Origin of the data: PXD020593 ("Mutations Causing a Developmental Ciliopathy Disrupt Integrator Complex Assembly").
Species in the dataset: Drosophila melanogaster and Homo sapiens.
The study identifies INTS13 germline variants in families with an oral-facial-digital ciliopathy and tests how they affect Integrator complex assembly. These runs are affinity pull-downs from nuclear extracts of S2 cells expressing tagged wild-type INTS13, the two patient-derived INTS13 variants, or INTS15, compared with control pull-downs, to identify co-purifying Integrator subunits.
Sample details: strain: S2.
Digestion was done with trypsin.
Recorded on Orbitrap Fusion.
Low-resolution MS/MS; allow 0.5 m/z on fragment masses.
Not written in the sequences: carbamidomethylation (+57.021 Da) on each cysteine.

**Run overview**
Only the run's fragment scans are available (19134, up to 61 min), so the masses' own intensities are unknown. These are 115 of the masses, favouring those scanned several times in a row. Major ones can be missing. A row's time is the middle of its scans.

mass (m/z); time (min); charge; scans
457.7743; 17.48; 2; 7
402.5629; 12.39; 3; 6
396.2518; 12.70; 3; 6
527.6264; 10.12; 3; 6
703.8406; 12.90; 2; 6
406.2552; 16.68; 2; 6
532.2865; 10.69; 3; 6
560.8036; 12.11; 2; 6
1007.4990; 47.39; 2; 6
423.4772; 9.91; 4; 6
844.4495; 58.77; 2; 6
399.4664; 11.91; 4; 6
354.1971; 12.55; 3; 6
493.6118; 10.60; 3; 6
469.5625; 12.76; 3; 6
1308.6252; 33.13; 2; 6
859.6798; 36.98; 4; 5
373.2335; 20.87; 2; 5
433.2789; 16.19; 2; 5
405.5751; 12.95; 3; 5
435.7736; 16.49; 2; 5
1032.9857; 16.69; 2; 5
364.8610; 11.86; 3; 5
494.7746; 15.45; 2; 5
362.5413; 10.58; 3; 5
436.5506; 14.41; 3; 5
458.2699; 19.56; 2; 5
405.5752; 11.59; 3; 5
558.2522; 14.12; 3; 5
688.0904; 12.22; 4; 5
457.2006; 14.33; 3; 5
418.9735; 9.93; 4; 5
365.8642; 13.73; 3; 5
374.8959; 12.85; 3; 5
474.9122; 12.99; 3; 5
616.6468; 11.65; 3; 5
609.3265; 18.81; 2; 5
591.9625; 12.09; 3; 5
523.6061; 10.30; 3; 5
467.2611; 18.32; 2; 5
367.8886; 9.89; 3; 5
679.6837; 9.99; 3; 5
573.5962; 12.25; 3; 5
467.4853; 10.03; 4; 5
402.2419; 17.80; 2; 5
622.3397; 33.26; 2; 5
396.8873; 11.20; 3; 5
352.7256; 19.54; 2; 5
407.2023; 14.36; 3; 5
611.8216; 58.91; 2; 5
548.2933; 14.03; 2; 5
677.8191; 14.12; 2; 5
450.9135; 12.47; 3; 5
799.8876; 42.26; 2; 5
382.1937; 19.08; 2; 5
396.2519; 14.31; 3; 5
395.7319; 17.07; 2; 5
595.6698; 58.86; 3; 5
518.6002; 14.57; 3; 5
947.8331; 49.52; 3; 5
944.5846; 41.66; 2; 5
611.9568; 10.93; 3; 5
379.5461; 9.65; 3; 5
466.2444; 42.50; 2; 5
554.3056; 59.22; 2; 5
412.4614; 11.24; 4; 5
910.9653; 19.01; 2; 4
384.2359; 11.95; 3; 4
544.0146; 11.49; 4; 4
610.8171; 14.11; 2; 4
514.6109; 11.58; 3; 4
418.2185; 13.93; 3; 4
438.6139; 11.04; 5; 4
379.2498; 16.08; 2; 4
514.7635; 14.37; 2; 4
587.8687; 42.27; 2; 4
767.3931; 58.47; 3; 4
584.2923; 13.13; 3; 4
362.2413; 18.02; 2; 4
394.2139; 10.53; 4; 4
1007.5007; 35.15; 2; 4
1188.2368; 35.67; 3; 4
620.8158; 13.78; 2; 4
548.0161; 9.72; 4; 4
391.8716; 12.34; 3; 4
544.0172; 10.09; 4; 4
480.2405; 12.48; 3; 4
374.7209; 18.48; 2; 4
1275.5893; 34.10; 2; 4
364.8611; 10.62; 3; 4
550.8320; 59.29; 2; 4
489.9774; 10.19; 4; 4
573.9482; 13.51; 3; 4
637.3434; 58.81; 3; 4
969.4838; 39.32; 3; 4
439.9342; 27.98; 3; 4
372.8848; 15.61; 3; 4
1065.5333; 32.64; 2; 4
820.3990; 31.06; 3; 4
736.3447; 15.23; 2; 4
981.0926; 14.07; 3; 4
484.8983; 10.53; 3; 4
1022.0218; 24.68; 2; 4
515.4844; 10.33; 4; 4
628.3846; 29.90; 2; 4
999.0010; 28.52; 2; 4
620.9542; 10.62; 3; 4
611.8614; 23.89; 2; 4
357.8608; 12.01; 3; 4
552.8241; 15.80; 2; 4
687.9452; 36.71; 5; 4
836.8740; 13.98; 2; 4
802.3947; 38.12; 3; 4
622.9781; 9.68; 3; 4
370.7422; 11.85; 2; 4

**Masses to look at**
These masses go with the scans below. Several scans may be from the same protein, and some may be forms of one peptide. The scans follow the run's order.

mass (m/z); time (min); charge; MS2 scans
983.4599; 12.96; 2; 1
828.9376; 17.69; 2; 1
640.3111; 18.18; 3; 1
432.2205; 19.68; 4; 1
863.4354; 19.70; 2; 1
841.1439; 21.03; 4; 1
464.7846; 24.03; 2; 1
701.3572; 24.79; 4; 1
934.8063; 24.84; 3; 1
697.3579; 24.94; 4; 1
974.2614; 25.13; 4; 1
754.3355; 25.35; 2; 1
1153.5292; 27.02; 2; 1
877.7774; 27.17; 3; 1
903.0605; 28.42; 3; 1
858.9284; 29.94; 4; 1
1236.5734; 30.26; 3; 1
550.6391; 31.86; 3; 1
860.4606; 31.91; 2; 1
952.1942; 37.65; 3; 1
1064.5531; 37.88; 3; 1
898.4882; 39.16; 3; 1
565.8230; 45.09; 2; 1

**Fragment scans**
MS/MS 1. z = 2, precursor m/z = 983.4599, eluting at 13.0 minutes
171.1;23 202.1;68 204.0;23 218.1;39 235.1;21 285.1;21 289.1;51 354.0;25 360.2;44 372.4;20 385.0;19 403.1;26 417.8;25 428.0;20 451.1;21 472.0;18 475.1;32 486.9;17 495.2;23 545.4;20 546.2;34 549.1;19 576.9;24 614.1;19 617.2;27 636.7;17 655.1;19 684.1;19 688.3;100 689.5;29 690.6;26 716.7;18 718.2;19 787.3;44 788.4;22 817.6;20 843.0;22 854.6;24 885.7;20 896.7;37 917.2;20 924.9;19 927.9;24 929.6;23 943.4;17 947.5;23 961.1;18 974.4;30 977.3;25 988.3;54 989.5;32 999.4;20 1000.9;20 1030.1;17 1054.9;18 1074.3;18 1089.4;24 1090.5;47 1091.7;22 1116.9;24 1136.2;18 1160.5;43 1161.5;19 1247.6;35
Proposed peptide: NSNSTSGASATSNVAAADAAAK
Reliability: high, 99%
Identified fragments: 202.1 b2+, 218.1 y2+, 289.1 y3+, 360.2 y4+, 385.0 b4-H2O+, 403.1 b4+, 475.1 y5+, 545.4 y12++, 546.2 y6+, 617.2 y7+, 688.3 y8+, 689.5 y8+ 13C, 787.3 y9+, 788.4 y9+ 13C, 974.4 precursor-H2O++, 988.3 y11+, 989.5 y11+ 13C, 1089.4 y12+, 1160.5 y13+, 1161.5 y13+ 13C, 1247.6 y14+

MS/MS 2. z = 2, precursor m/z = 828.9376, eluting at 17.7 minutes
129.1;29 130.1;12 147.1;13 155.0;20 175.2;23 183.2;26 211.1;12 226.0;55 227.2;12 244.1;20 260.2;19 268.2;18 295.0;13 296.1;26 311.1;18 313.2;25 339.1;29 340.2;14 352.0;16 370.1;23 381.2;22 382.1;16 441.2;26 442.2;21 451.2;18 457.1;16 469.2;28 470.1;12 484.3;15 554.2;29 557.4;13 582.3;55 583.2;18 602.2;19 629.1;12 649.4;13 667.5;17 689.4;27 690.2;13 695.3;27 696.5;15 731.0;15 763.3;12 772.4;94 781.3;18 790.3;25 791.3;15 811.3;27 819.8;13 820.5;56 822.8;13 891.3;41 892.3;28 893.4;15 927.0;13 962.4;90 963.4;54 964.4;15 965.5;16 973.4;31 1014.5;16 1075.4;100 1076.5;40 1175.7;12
Proposed peptide: IPGASGVIATTSGNQGAR
Reliability: high, 99%
Identified fragments: 175.2 y1+, 183.2 a2+, 211.1 b2+, 268.2 b3+, 311.1 a4+, 339.1 b4+, 554.2 a7+, 582.3 b7+, 583.2 b7+ 13C, 602.2 y6+, 689.4 y7+, 690.2 y7+ 13C, 695.3 b8+, 696.5 b8+ 13C, 772.4 y17++, 790.3 y8+, 791.3 y8+ 13C, 819.8 precursor-H2O++, 891.3 y9+, 892.3 y9+ 13C, 962.4 y10+, 963.4 y10+ 13C, 1075.4 y11+, 1076.5 y11+ 13C

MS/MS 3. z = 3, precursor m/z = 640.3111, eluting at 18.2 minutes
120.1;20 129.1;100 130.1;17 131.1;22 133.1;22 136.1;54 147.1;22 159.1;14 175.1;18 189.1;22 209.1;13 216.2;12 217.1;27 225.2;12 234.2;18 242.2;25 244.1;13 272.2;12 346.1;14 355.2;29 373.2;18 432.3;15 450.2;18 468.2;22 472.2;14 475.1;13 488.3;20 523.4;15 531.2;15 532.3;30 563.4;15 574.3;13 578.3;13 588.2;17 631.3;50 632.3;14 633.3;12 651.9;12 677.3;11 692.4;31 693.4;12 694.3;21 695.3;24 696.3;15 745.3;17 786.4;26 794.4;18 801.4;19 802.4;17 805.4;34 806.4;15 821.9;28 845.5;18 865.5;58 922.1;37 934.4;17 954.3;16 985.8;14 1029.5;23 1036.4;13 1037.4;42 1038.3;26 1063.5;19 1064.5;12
Proposed peptide: KITELGYCCYYIHAK
Reliability: high, 99%
Identified fragments: 129.1 y1-H2O+, 136.1 Imm-Y, 147.1 y1+, 225.2 b2-NH3+, 242.2 b2+, 355.2 y3+, 450.2 y4-H2O+, 468.2 y4+, 472.2 b4+, 563.4 b9++, 631.3 y5+, 632.3 y5+ 13C, 794.4 y6+, 805.4 b7+, 806.4 b7+ 13C, 954.3 y7+

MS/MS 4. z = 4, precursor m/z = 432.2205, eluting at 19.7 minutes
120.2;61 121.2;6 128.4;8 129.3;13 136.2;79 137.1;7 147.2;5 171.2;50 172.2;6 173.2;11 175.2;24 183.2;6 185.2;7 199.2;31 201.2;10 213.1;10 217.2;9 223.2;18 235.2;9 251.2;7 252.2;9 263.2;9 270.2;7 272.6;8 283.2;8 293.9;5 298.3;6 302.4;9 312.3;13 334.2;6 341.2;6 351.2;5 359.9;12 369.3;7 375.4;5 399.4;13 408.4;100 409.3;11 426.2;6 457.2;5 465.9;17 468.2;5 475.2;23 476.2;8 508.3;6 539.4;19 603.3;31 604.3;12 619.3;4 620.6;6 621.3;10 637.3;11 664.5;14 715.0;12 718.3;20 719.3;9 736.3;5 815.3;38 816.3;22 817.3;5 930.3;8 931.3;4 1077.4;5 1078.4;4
Proposed peptide: VVVTSYFDPDKYHR
Reliability: high, 99%
Identified fragments: 120.2 Imm-F, 136.2 Imm-Y, 171.2 a2+, 175.2 y1+, 199.2 b2+, 270.2 a3+, 298.3 b3+, 302.4 y4++, 312.3 y2+, 359.9 y5++ or y8+++, 408.4 y6++, 465.9 y7++, 468.2 b5-H2O+, 475.2 y3+, 476.2 y3+ 13C, 539.4 y8++, 603.3 y4+, 604.3 y4+ 13C, 621.3 y9++ or a6+, 664.5 y10++, 715.0 y11++, 718.3 y5+, 719.3 y5+ 13C, 815.3 y6+, 816.3 y6+ 13C, 930.3 y7+, 931.3 y7+ 13C, 1077.4 y8+, 1078.4 y8+ 13C

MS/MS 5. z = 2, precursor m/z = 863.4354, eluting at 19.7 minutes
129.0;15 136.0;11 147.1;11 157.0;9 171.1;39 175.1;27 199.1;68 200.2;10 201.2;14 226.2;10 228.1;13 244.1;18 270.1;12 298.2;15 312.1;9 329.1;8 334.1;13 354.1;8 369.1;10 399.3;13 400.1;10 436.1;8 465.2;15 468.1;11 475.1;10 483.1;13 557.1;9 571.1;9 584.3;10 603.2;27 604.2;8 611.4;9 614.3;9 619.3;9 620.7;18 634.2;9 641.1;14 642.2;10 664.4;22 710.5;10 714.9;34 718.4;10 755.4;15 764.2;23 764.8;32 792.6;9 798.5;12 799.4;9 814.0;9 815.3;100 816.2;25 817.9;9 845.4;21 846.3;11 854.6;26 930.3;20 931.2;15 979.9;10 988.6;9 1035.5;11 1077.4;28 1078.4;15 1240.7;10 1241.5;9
Same neutral mass as scan 4, at another charge and at about the same time. The peaks in common include scan 4's y3+, y4+, y5+, y6+, y7+, y8+, y10++ and y11++.
Proposed peptide: VVVTSYFDPDKYHR
Reliability: high, 99%
Identified fragments: 136.0 Imm-Y, 157.0 y1-H2O+, 171.1 a2+, 175.1 y1+, 199.1 b2+, 270.1 a3+, 298.2 b3+, 312.1 y2+, 399.3 b4+, 468.1 b5-H2O+, 475.1 y3+, 603.2 y4+, 604.2 y4+ 13C, 620.7 y9++, 664.4 y10++, 714.9 y11++, 718.4 y5+, 764.8 y12++, 814.0 y13++, 815.3 y6+, 816.2 y6+ 13C, 854.6 precursor-H2O++, 930.3 y7+, 931.2 y7+ 13C, 1077.4 y8+, 1078.4 y8+ 13C, 1240.7 y9+

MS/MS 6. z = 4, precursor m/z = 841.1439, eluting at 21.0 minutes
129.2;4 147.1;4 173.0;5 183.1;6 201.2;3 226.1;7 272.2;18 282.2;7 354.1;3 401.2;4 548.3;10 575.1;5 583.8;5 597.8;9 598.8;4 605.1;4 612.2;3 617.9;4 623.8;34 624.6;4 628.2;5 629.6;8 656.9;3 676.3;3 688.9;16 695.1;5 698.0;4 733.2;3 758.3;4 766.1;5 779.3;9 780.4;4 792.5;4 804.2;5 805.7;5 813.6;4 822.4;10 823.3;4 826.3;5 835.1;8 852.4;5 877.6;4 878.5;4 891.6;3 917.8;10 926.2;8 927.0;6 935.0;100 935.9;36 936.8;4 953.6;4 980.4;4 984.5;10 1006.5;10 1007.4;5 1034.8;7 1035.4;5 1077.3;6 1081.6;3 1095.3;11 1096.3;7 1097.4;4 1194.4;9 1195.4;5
Proposed peptide: EAAEEHVDVDVVTVPQQEQDQYSHQVEPR
Reliability: high, 99%
Identified fragments: 173.0 a2+, 183.1 b2-H2O+, 272.2 y2+ or b3+, 548.3 b10++, 597.8 b11++, 623.8 y15+++, 628.2 y5+, 688.9 b13-H2O++, 822.4 y13++, 852.4 y7+, 935.0 y15++, 980.4 b9+, 984.5 y16++, 1095.3 b10+, 1096.3 b10+ 13C, 1194.4 b11+, 1195.4 b11+ 13C

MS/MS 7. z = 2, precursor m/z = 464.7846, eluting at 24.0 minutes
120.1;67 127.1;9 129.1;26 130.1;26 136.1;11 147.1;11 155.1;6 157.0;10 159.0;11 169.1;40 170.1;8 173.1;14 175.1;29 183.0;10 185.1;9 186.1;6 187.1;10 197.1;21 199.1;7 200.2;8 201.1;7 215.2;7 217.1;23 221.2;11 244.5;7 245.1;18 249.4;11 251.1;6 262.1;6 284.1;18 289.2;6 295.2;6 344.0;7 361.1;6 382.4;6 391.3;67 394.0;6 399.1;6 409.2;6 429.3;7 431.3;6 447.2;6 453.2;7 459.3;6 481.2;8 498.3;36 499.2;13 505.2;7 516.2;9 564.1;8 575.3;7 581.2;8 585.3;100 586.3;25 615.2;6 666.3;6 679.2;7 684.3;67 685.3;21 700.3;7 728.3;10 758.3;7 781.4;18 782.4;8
Proposed peptide: FPVSPLLR
Reliability: high, 99%
Identified fragments: 157.0 y1-H2O+, 175.1 y1+, 217.1 a2+, 245.1 b2+, 391.3 y7++, 431.3 b4+, 481.2 y4-NH3+, 498.3 y4+, 499.2 y4+ 13C, 585.3 y5+, 586.3 y5+ 13C, 666.3 y6-H2O+, 684.3 y6+, 685.3 y6+ 13C, 781.4 y7+, 782.4 y7+ 13C

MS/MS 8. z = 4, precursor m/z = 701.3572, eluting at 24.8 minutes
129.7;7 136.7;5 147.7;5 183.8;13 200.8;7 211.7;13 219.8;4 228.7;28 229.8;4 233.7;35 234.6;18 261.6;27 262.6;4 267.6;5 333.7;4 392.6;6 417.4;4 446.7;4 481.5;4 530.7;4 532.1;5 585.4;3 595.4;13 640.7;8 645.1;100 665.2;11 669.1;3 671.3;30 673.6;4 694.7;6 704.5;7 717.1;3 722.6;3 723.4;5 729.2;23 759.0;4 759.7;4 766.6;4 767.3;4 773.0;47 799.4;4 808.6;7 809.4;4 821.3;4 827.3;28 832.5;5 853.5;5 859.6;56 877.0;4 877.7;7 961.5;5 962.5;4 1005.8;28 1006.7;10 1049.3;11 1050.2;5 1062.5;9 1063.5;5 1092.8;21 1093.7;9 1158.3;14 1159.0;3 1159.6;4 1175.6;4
Proposed peptide: INPYMSSPCHVEVILTEKEELVSK
Reliability: high, 99%
Identified fragments: 645.1 y11++, 704.5 y6+, 729.2 y19+++, 759.0 y13++, 808.6 y14++, 832.5 y7+, 877.0 y15++, 961.5 y8+, 962.5 y8+ 13C, 1005.8 y17++, 1049.3 y18++, 1062.5 y9+, 1063.5 y9+ 13C, 1092.8 y19++, 1158.3 y20++, 1175.6 y10+

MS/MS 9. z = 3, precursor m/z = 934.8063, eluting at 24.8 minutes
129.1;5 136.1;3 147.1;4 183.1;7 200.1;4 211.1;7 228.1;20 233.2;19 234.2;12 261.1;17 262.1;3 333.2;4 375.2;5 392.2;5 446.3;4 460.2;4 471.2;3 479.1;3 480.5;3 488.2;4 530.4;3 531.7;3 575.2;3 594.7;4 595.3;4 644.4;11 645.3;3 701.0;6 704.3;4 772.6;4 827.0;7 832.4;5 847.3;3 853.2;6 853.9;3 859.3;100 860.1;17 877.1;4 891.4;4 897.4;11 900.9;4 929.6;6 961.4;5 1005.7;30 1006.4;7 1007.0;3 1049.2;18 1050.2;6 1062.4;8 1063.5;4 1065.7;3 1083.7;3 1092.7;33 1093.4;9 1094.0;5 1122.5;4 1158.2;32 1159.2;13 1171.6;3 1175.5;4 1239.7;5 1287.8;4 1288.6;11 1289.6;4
Same neutral mass as scan 8, at another charge and at about the same time. Shared peaks include scan 8's y8+, y9+, y10+, y15++, y17++, y18++, y19++ and y20++.
Proposed peptide: INPYMSSPCHVEVILTEKEELVSK
Reliability: high, 99%
Identified fragments: 136.1 Imm-Y, 147.1 y1+, 200.1 a2+, 228.1 b2+, 333.2 y3+, 446.3 y4+, 471.2 b4-NH3+, 488.2 b4+, 575.2 y5+, 704.3 y6+, 832.4 y7+, 859.3 y22+++, 877.1 y15++, 897.4 y23+++, 961.4 y8+, 1005.7 y17++, 1049.2 y18++, 1062.4 y9+, 1063.5 y9+ 13C, 1092.7 y19++, 1158.2 y20++, 1175.5 y10+, 1239.7 y21++, 1288.6 y11+, 1289.6 y11+ 13C

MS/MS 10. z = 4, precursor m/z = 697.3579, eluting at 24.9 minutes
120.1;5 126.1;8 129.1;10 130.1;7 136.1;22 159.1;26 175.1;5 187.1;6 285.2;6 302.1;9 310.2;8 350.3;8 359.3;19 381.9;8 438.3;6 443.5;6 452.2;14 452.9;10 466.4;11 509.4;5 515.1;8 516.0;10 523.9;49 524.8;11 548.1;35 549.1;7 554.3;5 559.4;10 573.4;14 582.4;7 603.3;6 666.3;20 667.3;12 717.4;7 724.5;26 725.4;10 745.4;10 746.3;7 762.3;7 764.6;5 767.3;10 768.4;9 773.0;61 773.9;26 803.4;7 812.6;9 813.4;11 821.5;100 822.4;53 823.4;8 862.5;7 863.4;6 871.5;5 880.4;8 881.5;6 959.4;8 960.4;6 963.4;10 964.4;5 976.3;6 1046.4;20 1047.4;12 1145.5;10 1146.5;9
Proposed peptide: RKPSLYWDVPPPGFEHITPMQYK
Reliability: high, 99%
Identified fragments: 120.1 Imm-F, 129.1 a1+ or y1-H2O+, 136.1 Imm-Y, 159.1 Imm-W, 285.2 b2+, 310.2 y2+, 438.3 y3+, 452.2 b4-NH3+, 466.4 b7++, 523.9 b8++, 548.1 y14+++, 554.3 a5+, 573.4 b9++, 582.4 b5+, 666.3 y5+, 717.4 a6+, 724.5 y12++, 745.4 b6+, 767.3 y6+, 773.0 y13++, 821.5 y14++, 880.4 y7+, 1046.4 b8+, 1047.4 b8+ 13C, 1145.5 b9+

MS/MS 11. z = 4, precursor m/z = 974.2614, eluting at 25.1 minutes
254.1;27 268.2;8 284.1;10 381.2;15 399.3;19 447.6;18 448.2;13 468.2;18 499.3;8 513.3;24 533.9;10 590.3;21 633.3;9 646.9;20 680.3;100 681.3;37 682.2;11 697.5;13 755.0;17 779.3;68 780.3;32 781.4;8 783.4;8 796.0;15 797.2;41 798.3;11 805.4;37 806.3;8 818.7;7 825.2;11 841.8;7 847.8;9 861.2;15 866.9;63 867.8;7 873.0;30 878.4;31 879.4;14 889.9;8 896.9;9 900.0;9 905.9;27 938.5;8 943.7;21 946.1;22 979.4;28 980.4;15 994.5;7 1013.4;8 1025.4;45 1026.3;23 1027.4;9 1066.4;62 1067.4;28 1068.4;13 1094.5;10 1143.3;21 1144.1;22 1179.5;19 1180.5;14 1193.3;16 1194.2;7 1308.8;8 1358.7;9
Proposed peptide: RPHDYQPMPGITDTPAIKPAVVSSGVISTVVPDSPHK
Reliability: high, 99%
Identified fragments: 254.1 b2+, 284.1 y2+, 381.2 y3+, 399.3 b6++, 447.6 b7++, 468.2 y4+, 513.3 b8++, 533.9 y10++, 590.3 b10++ or y11++, 646.9 b11++, 680.3 y6+, 681.3 y6+ 13C, 697.5 b12++, 755.0 b13++, 779.3 y7+, 780.3 y7+ 13C, 797.2 b6+, 798.3 b6+ 13C, 805.4 b14++, 873.0 b25+++, 878.4 y8+, 879.4 y8+ 13C, 889.9 y18++, 905.9 y27+++ or b26+++, 938.5 y19++, 943.7 b27+++, 946.1 b17++, 979.4 y9+, 980.4 y9+ 13C, 1025.4 b8+, 1026.3 b8+ 13C, 1066.4 y10+, 1067.4 y10+ 13C, 1094.5 y22++ or b20++, 1144.1 b21++, 1179.5 y11+, 1180.5 y11+ 13C, 1193.3 b22++, 1308.8 b25++

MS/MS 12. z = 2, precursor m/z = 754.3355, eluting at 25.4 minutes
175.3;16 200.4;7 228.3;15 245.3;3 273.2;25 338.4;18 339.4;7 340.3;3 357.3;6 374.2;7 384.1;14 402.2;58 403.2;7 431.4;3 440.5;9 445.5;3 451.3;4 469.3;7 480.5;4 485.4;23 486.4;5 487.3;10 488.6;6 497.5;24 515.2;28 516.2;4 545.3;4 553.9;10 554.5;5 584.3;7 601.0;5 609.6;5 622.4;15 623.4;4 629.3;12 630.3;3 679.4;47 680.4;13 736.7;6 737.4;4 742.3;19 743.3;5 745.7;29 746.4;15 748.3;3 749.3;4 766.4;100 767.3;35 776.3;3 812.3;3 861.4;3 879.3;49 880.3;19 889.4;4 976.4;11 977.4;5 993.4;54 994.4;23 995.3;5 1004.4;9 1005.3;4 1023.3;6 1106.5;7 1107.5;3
Proposed peptide: not identified

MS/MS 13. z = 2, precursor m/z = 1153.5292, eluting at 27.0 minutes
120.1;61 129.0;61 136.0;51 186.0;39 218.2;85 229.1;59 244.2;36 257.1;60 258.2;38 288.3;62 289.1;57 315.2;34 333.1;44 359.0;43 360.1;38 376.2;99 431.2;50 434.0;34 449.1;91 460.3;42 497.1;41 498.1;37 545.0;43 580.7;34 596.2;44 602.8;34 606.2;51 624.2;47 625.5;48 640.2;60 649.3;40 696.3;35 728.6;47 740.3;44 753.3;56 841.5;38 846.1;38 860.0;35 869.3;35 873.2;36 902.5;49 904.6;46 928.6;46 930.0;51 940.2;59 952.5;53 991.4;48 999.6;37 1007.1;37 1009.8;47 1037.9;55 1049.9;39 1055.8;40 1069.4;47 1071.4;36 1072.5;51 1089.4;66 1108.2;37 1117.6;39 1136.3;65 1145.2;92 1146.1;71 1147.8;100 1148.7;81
Proposed peptide: GAGAFGYFEVTHDITQYCAAK
Reliability: high, 99%
Identified fragments: 120.1 Imm-F, 129.0 b2+, 136.0 Imm-Y, 186.0 b3+, 218.2 y2+, 257.1 b4+, 449.1 y4+, 606.2 b7-H2O+, 624.2 b7+, 740.3 y6+, 753.3 b8-H2O+, 1069.4 y9+

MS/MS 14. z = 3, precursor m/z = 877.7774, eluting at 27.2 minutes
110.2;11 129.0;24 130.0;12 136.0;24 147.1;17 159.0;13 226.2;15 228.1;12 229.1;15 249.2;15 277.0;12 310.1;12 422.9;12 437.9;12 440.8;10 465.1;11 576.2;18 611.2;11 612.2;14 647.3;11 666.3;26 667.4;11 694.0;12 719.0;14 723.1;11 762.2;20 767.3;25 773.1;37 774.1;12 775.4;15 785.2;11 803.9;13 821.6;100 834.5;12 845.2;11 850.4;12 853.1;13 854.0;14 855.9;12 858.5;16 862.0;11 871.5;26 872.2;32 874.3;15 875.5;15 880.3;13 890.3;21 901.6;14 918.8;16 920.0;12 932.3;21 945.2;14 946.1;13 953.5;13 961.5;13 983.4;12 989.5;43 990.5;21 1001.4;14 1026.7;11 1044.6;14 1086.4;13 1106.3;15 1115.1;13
Proposed peptide: KPSLYWDVPPPGFEHITPMQYK at M+1
Reliability: high, 99%
Identified fragments: 110.2 Imm-H, 129.0 y1-H2O+, 136.0 Imm-Y, 147.1 y1+, 159.0 Imm-W, 226.2 b2+, 310.1 y2+, 440.8 y7++, 647.3 y10++, 666.3 y5+, 667.4 y5+ 13C, 767.3 y6+, 773.1 y13++, 775.4 b6+, 821.6 y14++, 880.3 y7+, 890.3 b7+, 932.3 b16++, 989.5 b8+, 990.5 b8+ 13C, 1086.4 b9+

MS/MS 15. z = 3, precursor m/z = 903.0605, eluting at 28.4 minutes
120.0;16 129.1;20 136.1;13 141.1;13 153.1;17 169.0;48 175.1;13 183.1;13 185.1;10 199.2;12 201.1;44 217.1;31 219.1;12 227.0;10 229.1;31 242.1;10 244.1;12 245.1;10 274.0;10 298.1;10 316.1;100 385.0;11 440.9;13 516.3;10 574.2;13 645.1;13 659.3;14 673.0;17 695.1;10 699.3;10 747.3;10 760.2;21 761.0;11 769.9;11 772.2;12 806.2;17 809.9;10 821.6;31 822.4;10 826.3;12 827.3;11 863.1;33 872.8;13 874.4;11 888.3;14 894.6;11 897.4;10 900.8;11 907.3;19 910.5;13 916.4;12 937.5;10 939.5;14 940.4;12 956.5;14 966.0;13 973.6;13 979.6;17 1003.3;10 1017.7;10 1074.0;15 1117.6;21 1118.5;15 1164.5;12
Proposed peptide: MLPMSSIQNDFYDQEFSTHMER at M+1
Reliability: medium, 70%
Other contenders: MLPM[Oxidation]ASIQNDFYDQEFSTHMER at M+1, very low, 15%
Identified fragments for the leading candidate: 120.0 Imm-F, 136.1 Imm-Y, 175.1 y1+, 217.1 a2+, 227.0 b2-H2O+, 673.0 y5+, 760.2 y6+ or b7+, 772.2 b13++, 821.6 y20+++, 888.3 b8+, 900.8 b15++ or y14-H2O++, 907.3 y7+, 1074.0 y17++, 1117.6 y18++, 1164.5 y9+

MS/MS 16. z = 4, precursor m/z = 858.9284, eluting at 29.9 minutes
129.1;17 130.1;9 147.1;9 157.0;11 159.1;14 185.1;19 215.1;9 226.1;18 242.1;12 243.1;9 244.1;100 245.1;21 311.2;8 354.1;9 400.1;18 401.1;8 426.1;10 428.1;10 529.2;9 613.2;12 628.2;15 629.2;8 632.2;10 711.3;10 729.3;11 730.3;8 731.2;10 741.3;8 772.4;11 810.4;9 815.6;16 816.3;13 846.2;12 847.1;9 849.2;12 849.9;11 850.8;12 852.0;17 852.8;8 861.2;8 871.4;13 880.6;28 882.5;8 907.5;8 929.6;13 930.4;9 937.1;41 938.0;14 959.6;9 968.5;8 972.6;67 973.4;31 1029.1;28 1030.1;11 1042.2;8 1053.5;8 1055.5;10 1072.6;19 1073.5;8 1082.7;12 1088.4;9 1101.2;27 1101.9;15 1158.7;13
Proposed peptide: unassigned

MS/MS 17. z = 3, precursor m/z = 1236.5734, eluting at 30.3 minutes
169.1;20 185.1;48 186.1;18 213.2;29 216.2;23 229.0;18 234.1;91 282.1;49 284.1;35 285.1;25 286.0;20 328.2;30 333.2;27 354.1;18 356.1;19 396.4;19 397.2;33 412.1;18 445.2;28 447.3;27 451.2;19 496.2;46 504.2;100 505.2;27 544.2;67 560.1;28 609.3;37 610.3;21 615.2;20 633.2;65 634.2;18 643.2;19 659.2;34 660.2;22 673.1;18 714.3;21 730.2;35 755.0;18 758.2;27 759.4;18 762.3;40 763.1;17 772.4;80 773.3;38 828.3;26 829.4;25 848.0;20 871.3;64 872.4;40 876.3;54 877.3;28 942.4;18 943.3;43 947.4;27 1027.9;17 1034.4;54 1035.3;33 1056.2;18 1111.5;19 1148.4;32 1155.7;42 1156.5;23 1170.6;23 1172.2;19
Proposed peptide: VIDPALYVANVGASVGDTCNNSDLNNSANEEGNVSK
Reliability: high, 99%
Identified fragments: 185.1 a2+, 213.2 b2+ or b4++, 234.1 y2+, 328.2 b3+, 333.2 y3+, 447.3 y4+, 496.2 b5+, 504.2 y5+, 505.2 y5+ 13C, 609.3 b6+, 615.2 y6-H2O+, 633.2 y6+, 634.2 y6+ 13C, 762.3 y7+, 763.1 y7+ 13C, 772.4 b7+, 773.3 b7+ 13C, 871.3 b8+, 872.4 b8+ 13C, 876.3 y8+, 877.3 y8+ 13C, 942.4 b9+, 947.4 y9+, 1034.4 y10+, 1035.3 y10+ 13C, 1148.4 y11+

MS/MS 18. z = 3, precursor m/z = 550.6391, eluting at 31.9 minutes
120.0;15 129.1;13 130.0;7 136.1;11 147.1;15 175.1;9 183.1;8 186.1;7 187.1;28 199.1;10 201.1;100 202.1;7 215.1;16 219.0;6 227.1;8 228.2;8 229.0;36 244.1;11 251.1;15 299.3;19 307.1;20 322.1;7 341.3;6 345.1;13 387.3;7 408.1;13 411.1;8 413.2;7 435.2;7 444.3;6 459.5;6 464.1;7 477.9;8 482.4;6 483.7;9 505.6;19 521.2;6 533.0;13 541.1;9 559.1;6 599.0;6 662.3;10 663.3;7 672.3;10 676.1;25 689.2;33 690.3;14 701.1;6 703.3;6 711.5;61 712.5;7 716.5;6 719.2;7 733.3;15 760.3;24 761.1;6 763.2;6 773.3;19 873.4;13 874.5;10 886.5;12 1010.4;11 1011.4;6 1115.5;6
Proposed peptide: DLANLLHLAPALTCK
Reliability: high, 99%
Identified fragments: 129.1 y1-H2O+, 147.1 y1+, 201.1 a2+, 229.0 b2+, 307.1 y2+, 345.1 y6++, 408.1 y3+, 505.6 y9++, 521.2 y4+, 672.3 b13++ or y6-NH3+, 676.1 y12++, 689.2 y6+, 690.3 y6+ 13C, 711.5 y13++, 760.3 y7+, 761.1 y7+ 13C, 873.4 y8+, 1010.4 y9+, 1011.4 y9+ 13C

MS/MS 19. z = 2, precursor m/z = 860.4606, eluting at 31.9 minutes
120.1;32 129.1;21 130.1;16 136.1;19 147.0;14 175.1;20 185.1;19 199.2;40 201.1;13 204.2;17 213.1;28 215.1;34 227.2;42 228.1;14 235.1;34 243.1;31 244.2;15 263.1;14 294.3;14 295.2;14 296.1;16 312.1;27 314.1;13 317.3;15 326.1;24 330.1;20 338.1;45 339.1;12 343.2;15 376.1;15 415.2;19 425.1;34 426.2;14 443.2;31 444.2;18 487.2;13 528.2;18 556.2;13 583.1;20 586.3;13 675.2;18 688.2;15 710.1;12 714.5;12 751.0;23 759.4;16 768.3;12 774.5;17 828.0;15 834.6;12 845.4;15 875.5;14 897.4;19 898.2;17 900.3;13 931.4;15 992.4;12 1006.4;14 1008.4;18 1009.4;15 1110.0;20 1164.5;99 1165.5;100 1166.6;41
Proposed peptide: ILESLPGIETLTDYR
Reliability: high, 99%
Identified fragments: 136.1 Imm-Y, 175.1 y1+, 199.2 a2+, 227.2 b2+, 338.1 y2+, 415.2 a4+, 425.1 b4-H2O+, 443.2 b4+, 528.2 a5+, 556.2 b5+, 768.3 y6+, 897.4 y7+, 992.4 y8-H2O+, 1164.5 y10+

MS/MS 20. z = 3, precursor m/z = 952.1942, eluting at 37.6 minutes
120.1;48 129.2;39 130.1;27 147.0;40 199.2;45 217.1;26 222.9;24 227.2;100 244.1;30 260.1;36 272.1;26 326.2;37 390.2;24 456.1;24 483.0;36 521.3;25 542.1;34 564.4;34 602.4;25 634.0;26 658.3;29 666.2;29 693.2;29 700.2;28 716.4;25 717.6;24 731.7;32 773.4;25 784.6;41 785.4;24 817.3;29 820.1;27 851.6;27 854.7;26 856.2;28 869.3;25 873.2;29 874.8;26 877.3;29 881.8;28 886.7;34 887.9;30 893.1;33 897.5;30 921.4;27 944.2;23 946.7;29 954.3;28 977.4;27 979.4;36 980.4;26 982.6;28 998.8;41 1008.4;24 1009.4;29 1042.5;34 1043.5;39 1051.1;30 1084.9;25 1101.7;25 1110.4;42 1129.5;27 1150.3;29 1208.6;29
Proposed peptide: ILVLDEADKLLSLDFQGM[Oxidation]LDHVILK
Reliability: high, 99%
Identified fragments: 120.1 Imm-F, 129.2 y1-H2O+, 147.0 y1+, 199.2 a2+, 227.2 b2+, 260.1 y2+, 326.2 b3+, 521.3 y9++, 716.4 y12++, 773.4 y13++, 869.3 b8+, 873.2 y15++, 979.4 b9-H2O+, 980.4 b9-H2O+ 13C, 1009.4 b18++, 1051.1 y18++, 1110.4 b10+, 1208.6 y21++

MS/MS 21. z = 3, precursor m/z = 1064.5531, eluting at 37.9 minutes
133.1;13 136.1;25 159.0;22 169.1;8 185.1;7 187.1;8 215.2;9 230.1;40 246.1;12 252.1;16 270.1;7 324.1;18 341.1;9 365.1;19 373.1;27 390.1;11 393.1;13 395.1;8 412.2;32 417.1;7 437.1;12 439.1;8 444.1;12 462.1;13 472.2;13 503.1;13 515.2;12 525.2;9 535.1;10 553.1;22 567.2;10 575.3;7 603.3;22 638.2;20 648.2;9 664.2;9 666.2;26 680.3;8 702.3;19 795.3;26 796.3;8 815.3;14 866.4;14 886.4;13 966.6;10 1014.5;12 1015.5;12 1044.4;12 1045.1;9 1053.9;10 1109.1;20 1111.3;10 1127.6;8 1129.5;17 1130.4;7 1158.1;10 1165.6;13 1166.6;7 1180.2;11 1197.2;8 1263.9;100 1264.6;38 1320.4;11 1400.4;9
Proposed peptide: TGAYCIPVLEQIDPTKDYIQALVMVPTR
Reliability: high, 99%
Identified fragments: 136.1 Imm-Y, 159.0 b2+, 187.1 y3++, 230.1 b3+, 365.1 a4+, 373.1 y3+, 393.1 b4+, 472.2 y4+, 525.2 a5+, 535.1 b5-H2O+, 553.1 b5+, 603.3 y5+, 638.2 a6+, 648.2 b6-H2O+, 666.2 b6+, 702.3 y6+, 815.3 y7+, 866.4 y15++, 886.4 y8+, 1014.5 y9+, 1044.4 y18++, 1109.1 y19++, 1127.6 y10+, 1165.6 y20++, 1180.2 b21-H2O++, 1263.9 y22++, 1320.4 y23++, 1400.4 y24++

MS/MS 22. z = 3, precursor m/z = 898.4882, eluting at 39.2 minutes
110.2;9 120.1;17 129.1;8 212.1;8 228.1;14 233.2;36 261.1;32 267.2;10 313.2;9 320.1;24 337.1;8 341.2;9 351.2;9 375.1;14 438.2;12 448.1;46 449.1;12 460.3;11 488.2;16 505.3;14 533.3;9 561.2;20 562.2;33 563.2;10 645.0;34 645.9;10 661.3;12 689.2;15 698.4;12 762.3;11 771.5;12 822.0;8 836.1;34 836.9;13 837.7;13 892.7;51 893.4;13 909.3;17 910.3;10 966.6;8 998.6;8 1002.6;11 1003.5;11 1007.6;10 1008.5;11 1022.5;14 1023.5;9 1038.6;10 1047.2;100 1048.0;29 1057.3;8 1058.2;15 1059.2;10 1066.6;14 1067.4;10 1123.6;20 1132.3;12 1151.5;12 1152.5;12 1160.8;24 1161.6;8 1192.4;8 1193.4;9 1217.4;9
Proposed peptide: IFIGGLPNYLNDDQVKELLLSFGK
Reliability: fairly high, 90%
Identified fragments: 120.1 Imm-F, 129.1 y1-H2O+, 233.2 a2+, 261.1 b2+, 351.2 y3+, 438.2 y4+, 488.2 b5+, 533.3 y5-H2O+, 689.2 y12++, 698.4 b7+, 892.7 precursor-H2O+++, 998.6 y17++, 1047.2 y18++, 1132.3 y20++, 1160.8 y21++, 1217.4 y22++

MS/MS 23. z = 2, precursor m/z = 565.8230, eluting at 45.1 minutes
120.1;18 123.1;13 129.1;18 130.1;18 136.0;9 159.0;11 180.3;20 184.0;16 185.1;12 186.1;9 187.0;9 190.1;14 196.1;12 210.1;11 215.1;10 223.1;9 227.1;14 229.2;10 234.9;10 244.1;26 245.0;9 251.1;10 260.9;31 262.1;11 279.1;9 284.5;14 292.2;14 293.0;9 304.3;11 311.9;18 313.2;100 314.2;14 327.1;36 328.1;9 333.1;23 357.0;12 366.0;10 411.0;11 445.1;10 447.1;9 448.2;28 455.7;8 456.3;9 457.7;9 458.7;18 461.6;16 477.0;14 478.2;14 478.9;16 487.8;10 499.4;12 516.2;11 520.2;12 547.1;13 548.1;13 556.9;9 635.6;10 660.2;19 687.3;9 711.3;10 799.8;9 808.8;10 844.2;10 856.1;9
Proposed peptide: no reliable match

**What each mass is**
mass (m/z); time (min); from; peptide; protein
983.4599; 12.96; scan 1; NSNSTSGASATSNVAAADAAAK; bbx
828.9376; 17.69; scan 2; IPGASGVIATTSGNQGAR; bbx
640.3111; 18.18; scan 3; KITELGYCCYYIHAK; me31B
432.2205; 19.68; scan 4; VVVTSYFDPDKYHR; U2af50
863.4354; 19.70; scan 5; VVVTSYFDPDKYHR; U2af50
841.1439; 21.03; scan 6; EAAEEHVDVDVVTVPQQEQDQYSHQVEPR; bbx
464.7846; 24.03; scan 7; FPVSPLLR; trr
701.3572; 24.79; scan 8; INPYMSSPCHVEVILTEKEELVSK; RpL17
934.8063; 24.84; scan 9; INPYMSSPCHVEVILTEKEELVSK; RpL17
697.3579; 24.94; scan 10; RKPSLYWDVPPPGFEHITPMQYK; U2af50
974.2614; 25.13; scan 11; RPHDYQPMPGITDTPAIKPAVVSSGVISTVVPDSPHK; U2af50
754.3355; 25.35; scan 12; not assigned; -
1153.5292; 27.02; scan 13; GAGAFGYFEVTHDITQYCAAK; Cat
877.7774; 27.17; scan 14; KPSLYWDVPPPGFEHITPMQYK at M+1; U2af50
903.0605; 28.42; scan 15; MLPMSSIQNDFYDQEFSTHMER at M+1 (uncertain); trr, if the peptide is right
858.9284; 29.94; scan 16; not assigned; -
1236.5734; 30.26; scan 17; VIDPALYVANVGASVGDTCNNSDLNNSANEEGNVSK; me31B
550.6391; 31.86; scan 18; DLANLLHLAPALTCK; trr
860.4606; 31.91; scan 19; ILESLPGIETLTDYR; trr
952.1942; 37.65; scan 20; ILVLDEADKLLSLDFQGM[Oxidation]LDHVILK; me31B
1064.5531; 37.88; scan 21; TGAYCIPVLEQIDPTKDYIQALVMVPTR; me31B
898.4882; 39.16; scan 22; IFIGGLPNYLNDDQVKELLLSFGK; U2af50
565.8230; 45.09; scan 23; not assigned; -

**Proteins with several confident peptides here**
- Scans 1, 2 and 6: 3 peptides of Bobby sox (bbx, O61348). These scans cover residues 73-90, 252-280 and 624-645 of its 769 residues.
- Scans 3, 17, 20 and 21: 4 peptides of ATP-dependent RNA helicase me31b (me31B, P23128). These scans cover residues 109-136, 203-227, 314-328 and 424-459 of its 459 residues.
- Scans 4, 5, 10, 11, 14 and 22: 5 peptides of Splicing factor U2AF 50 kDa subunit (U2af50, Q24562). These scans cover residues 38-60, 172-232 and 400-413 of its 416 residues.
- Scans 7, 18 and 19: 3 peptides of Histone-lysine N-methyltransferase trr (trr, Q8IRW8). These scans cover residues 1592-1599, 1651-1665 and 2192-2206 of its 2431 residues. Scan 15 may belong here too.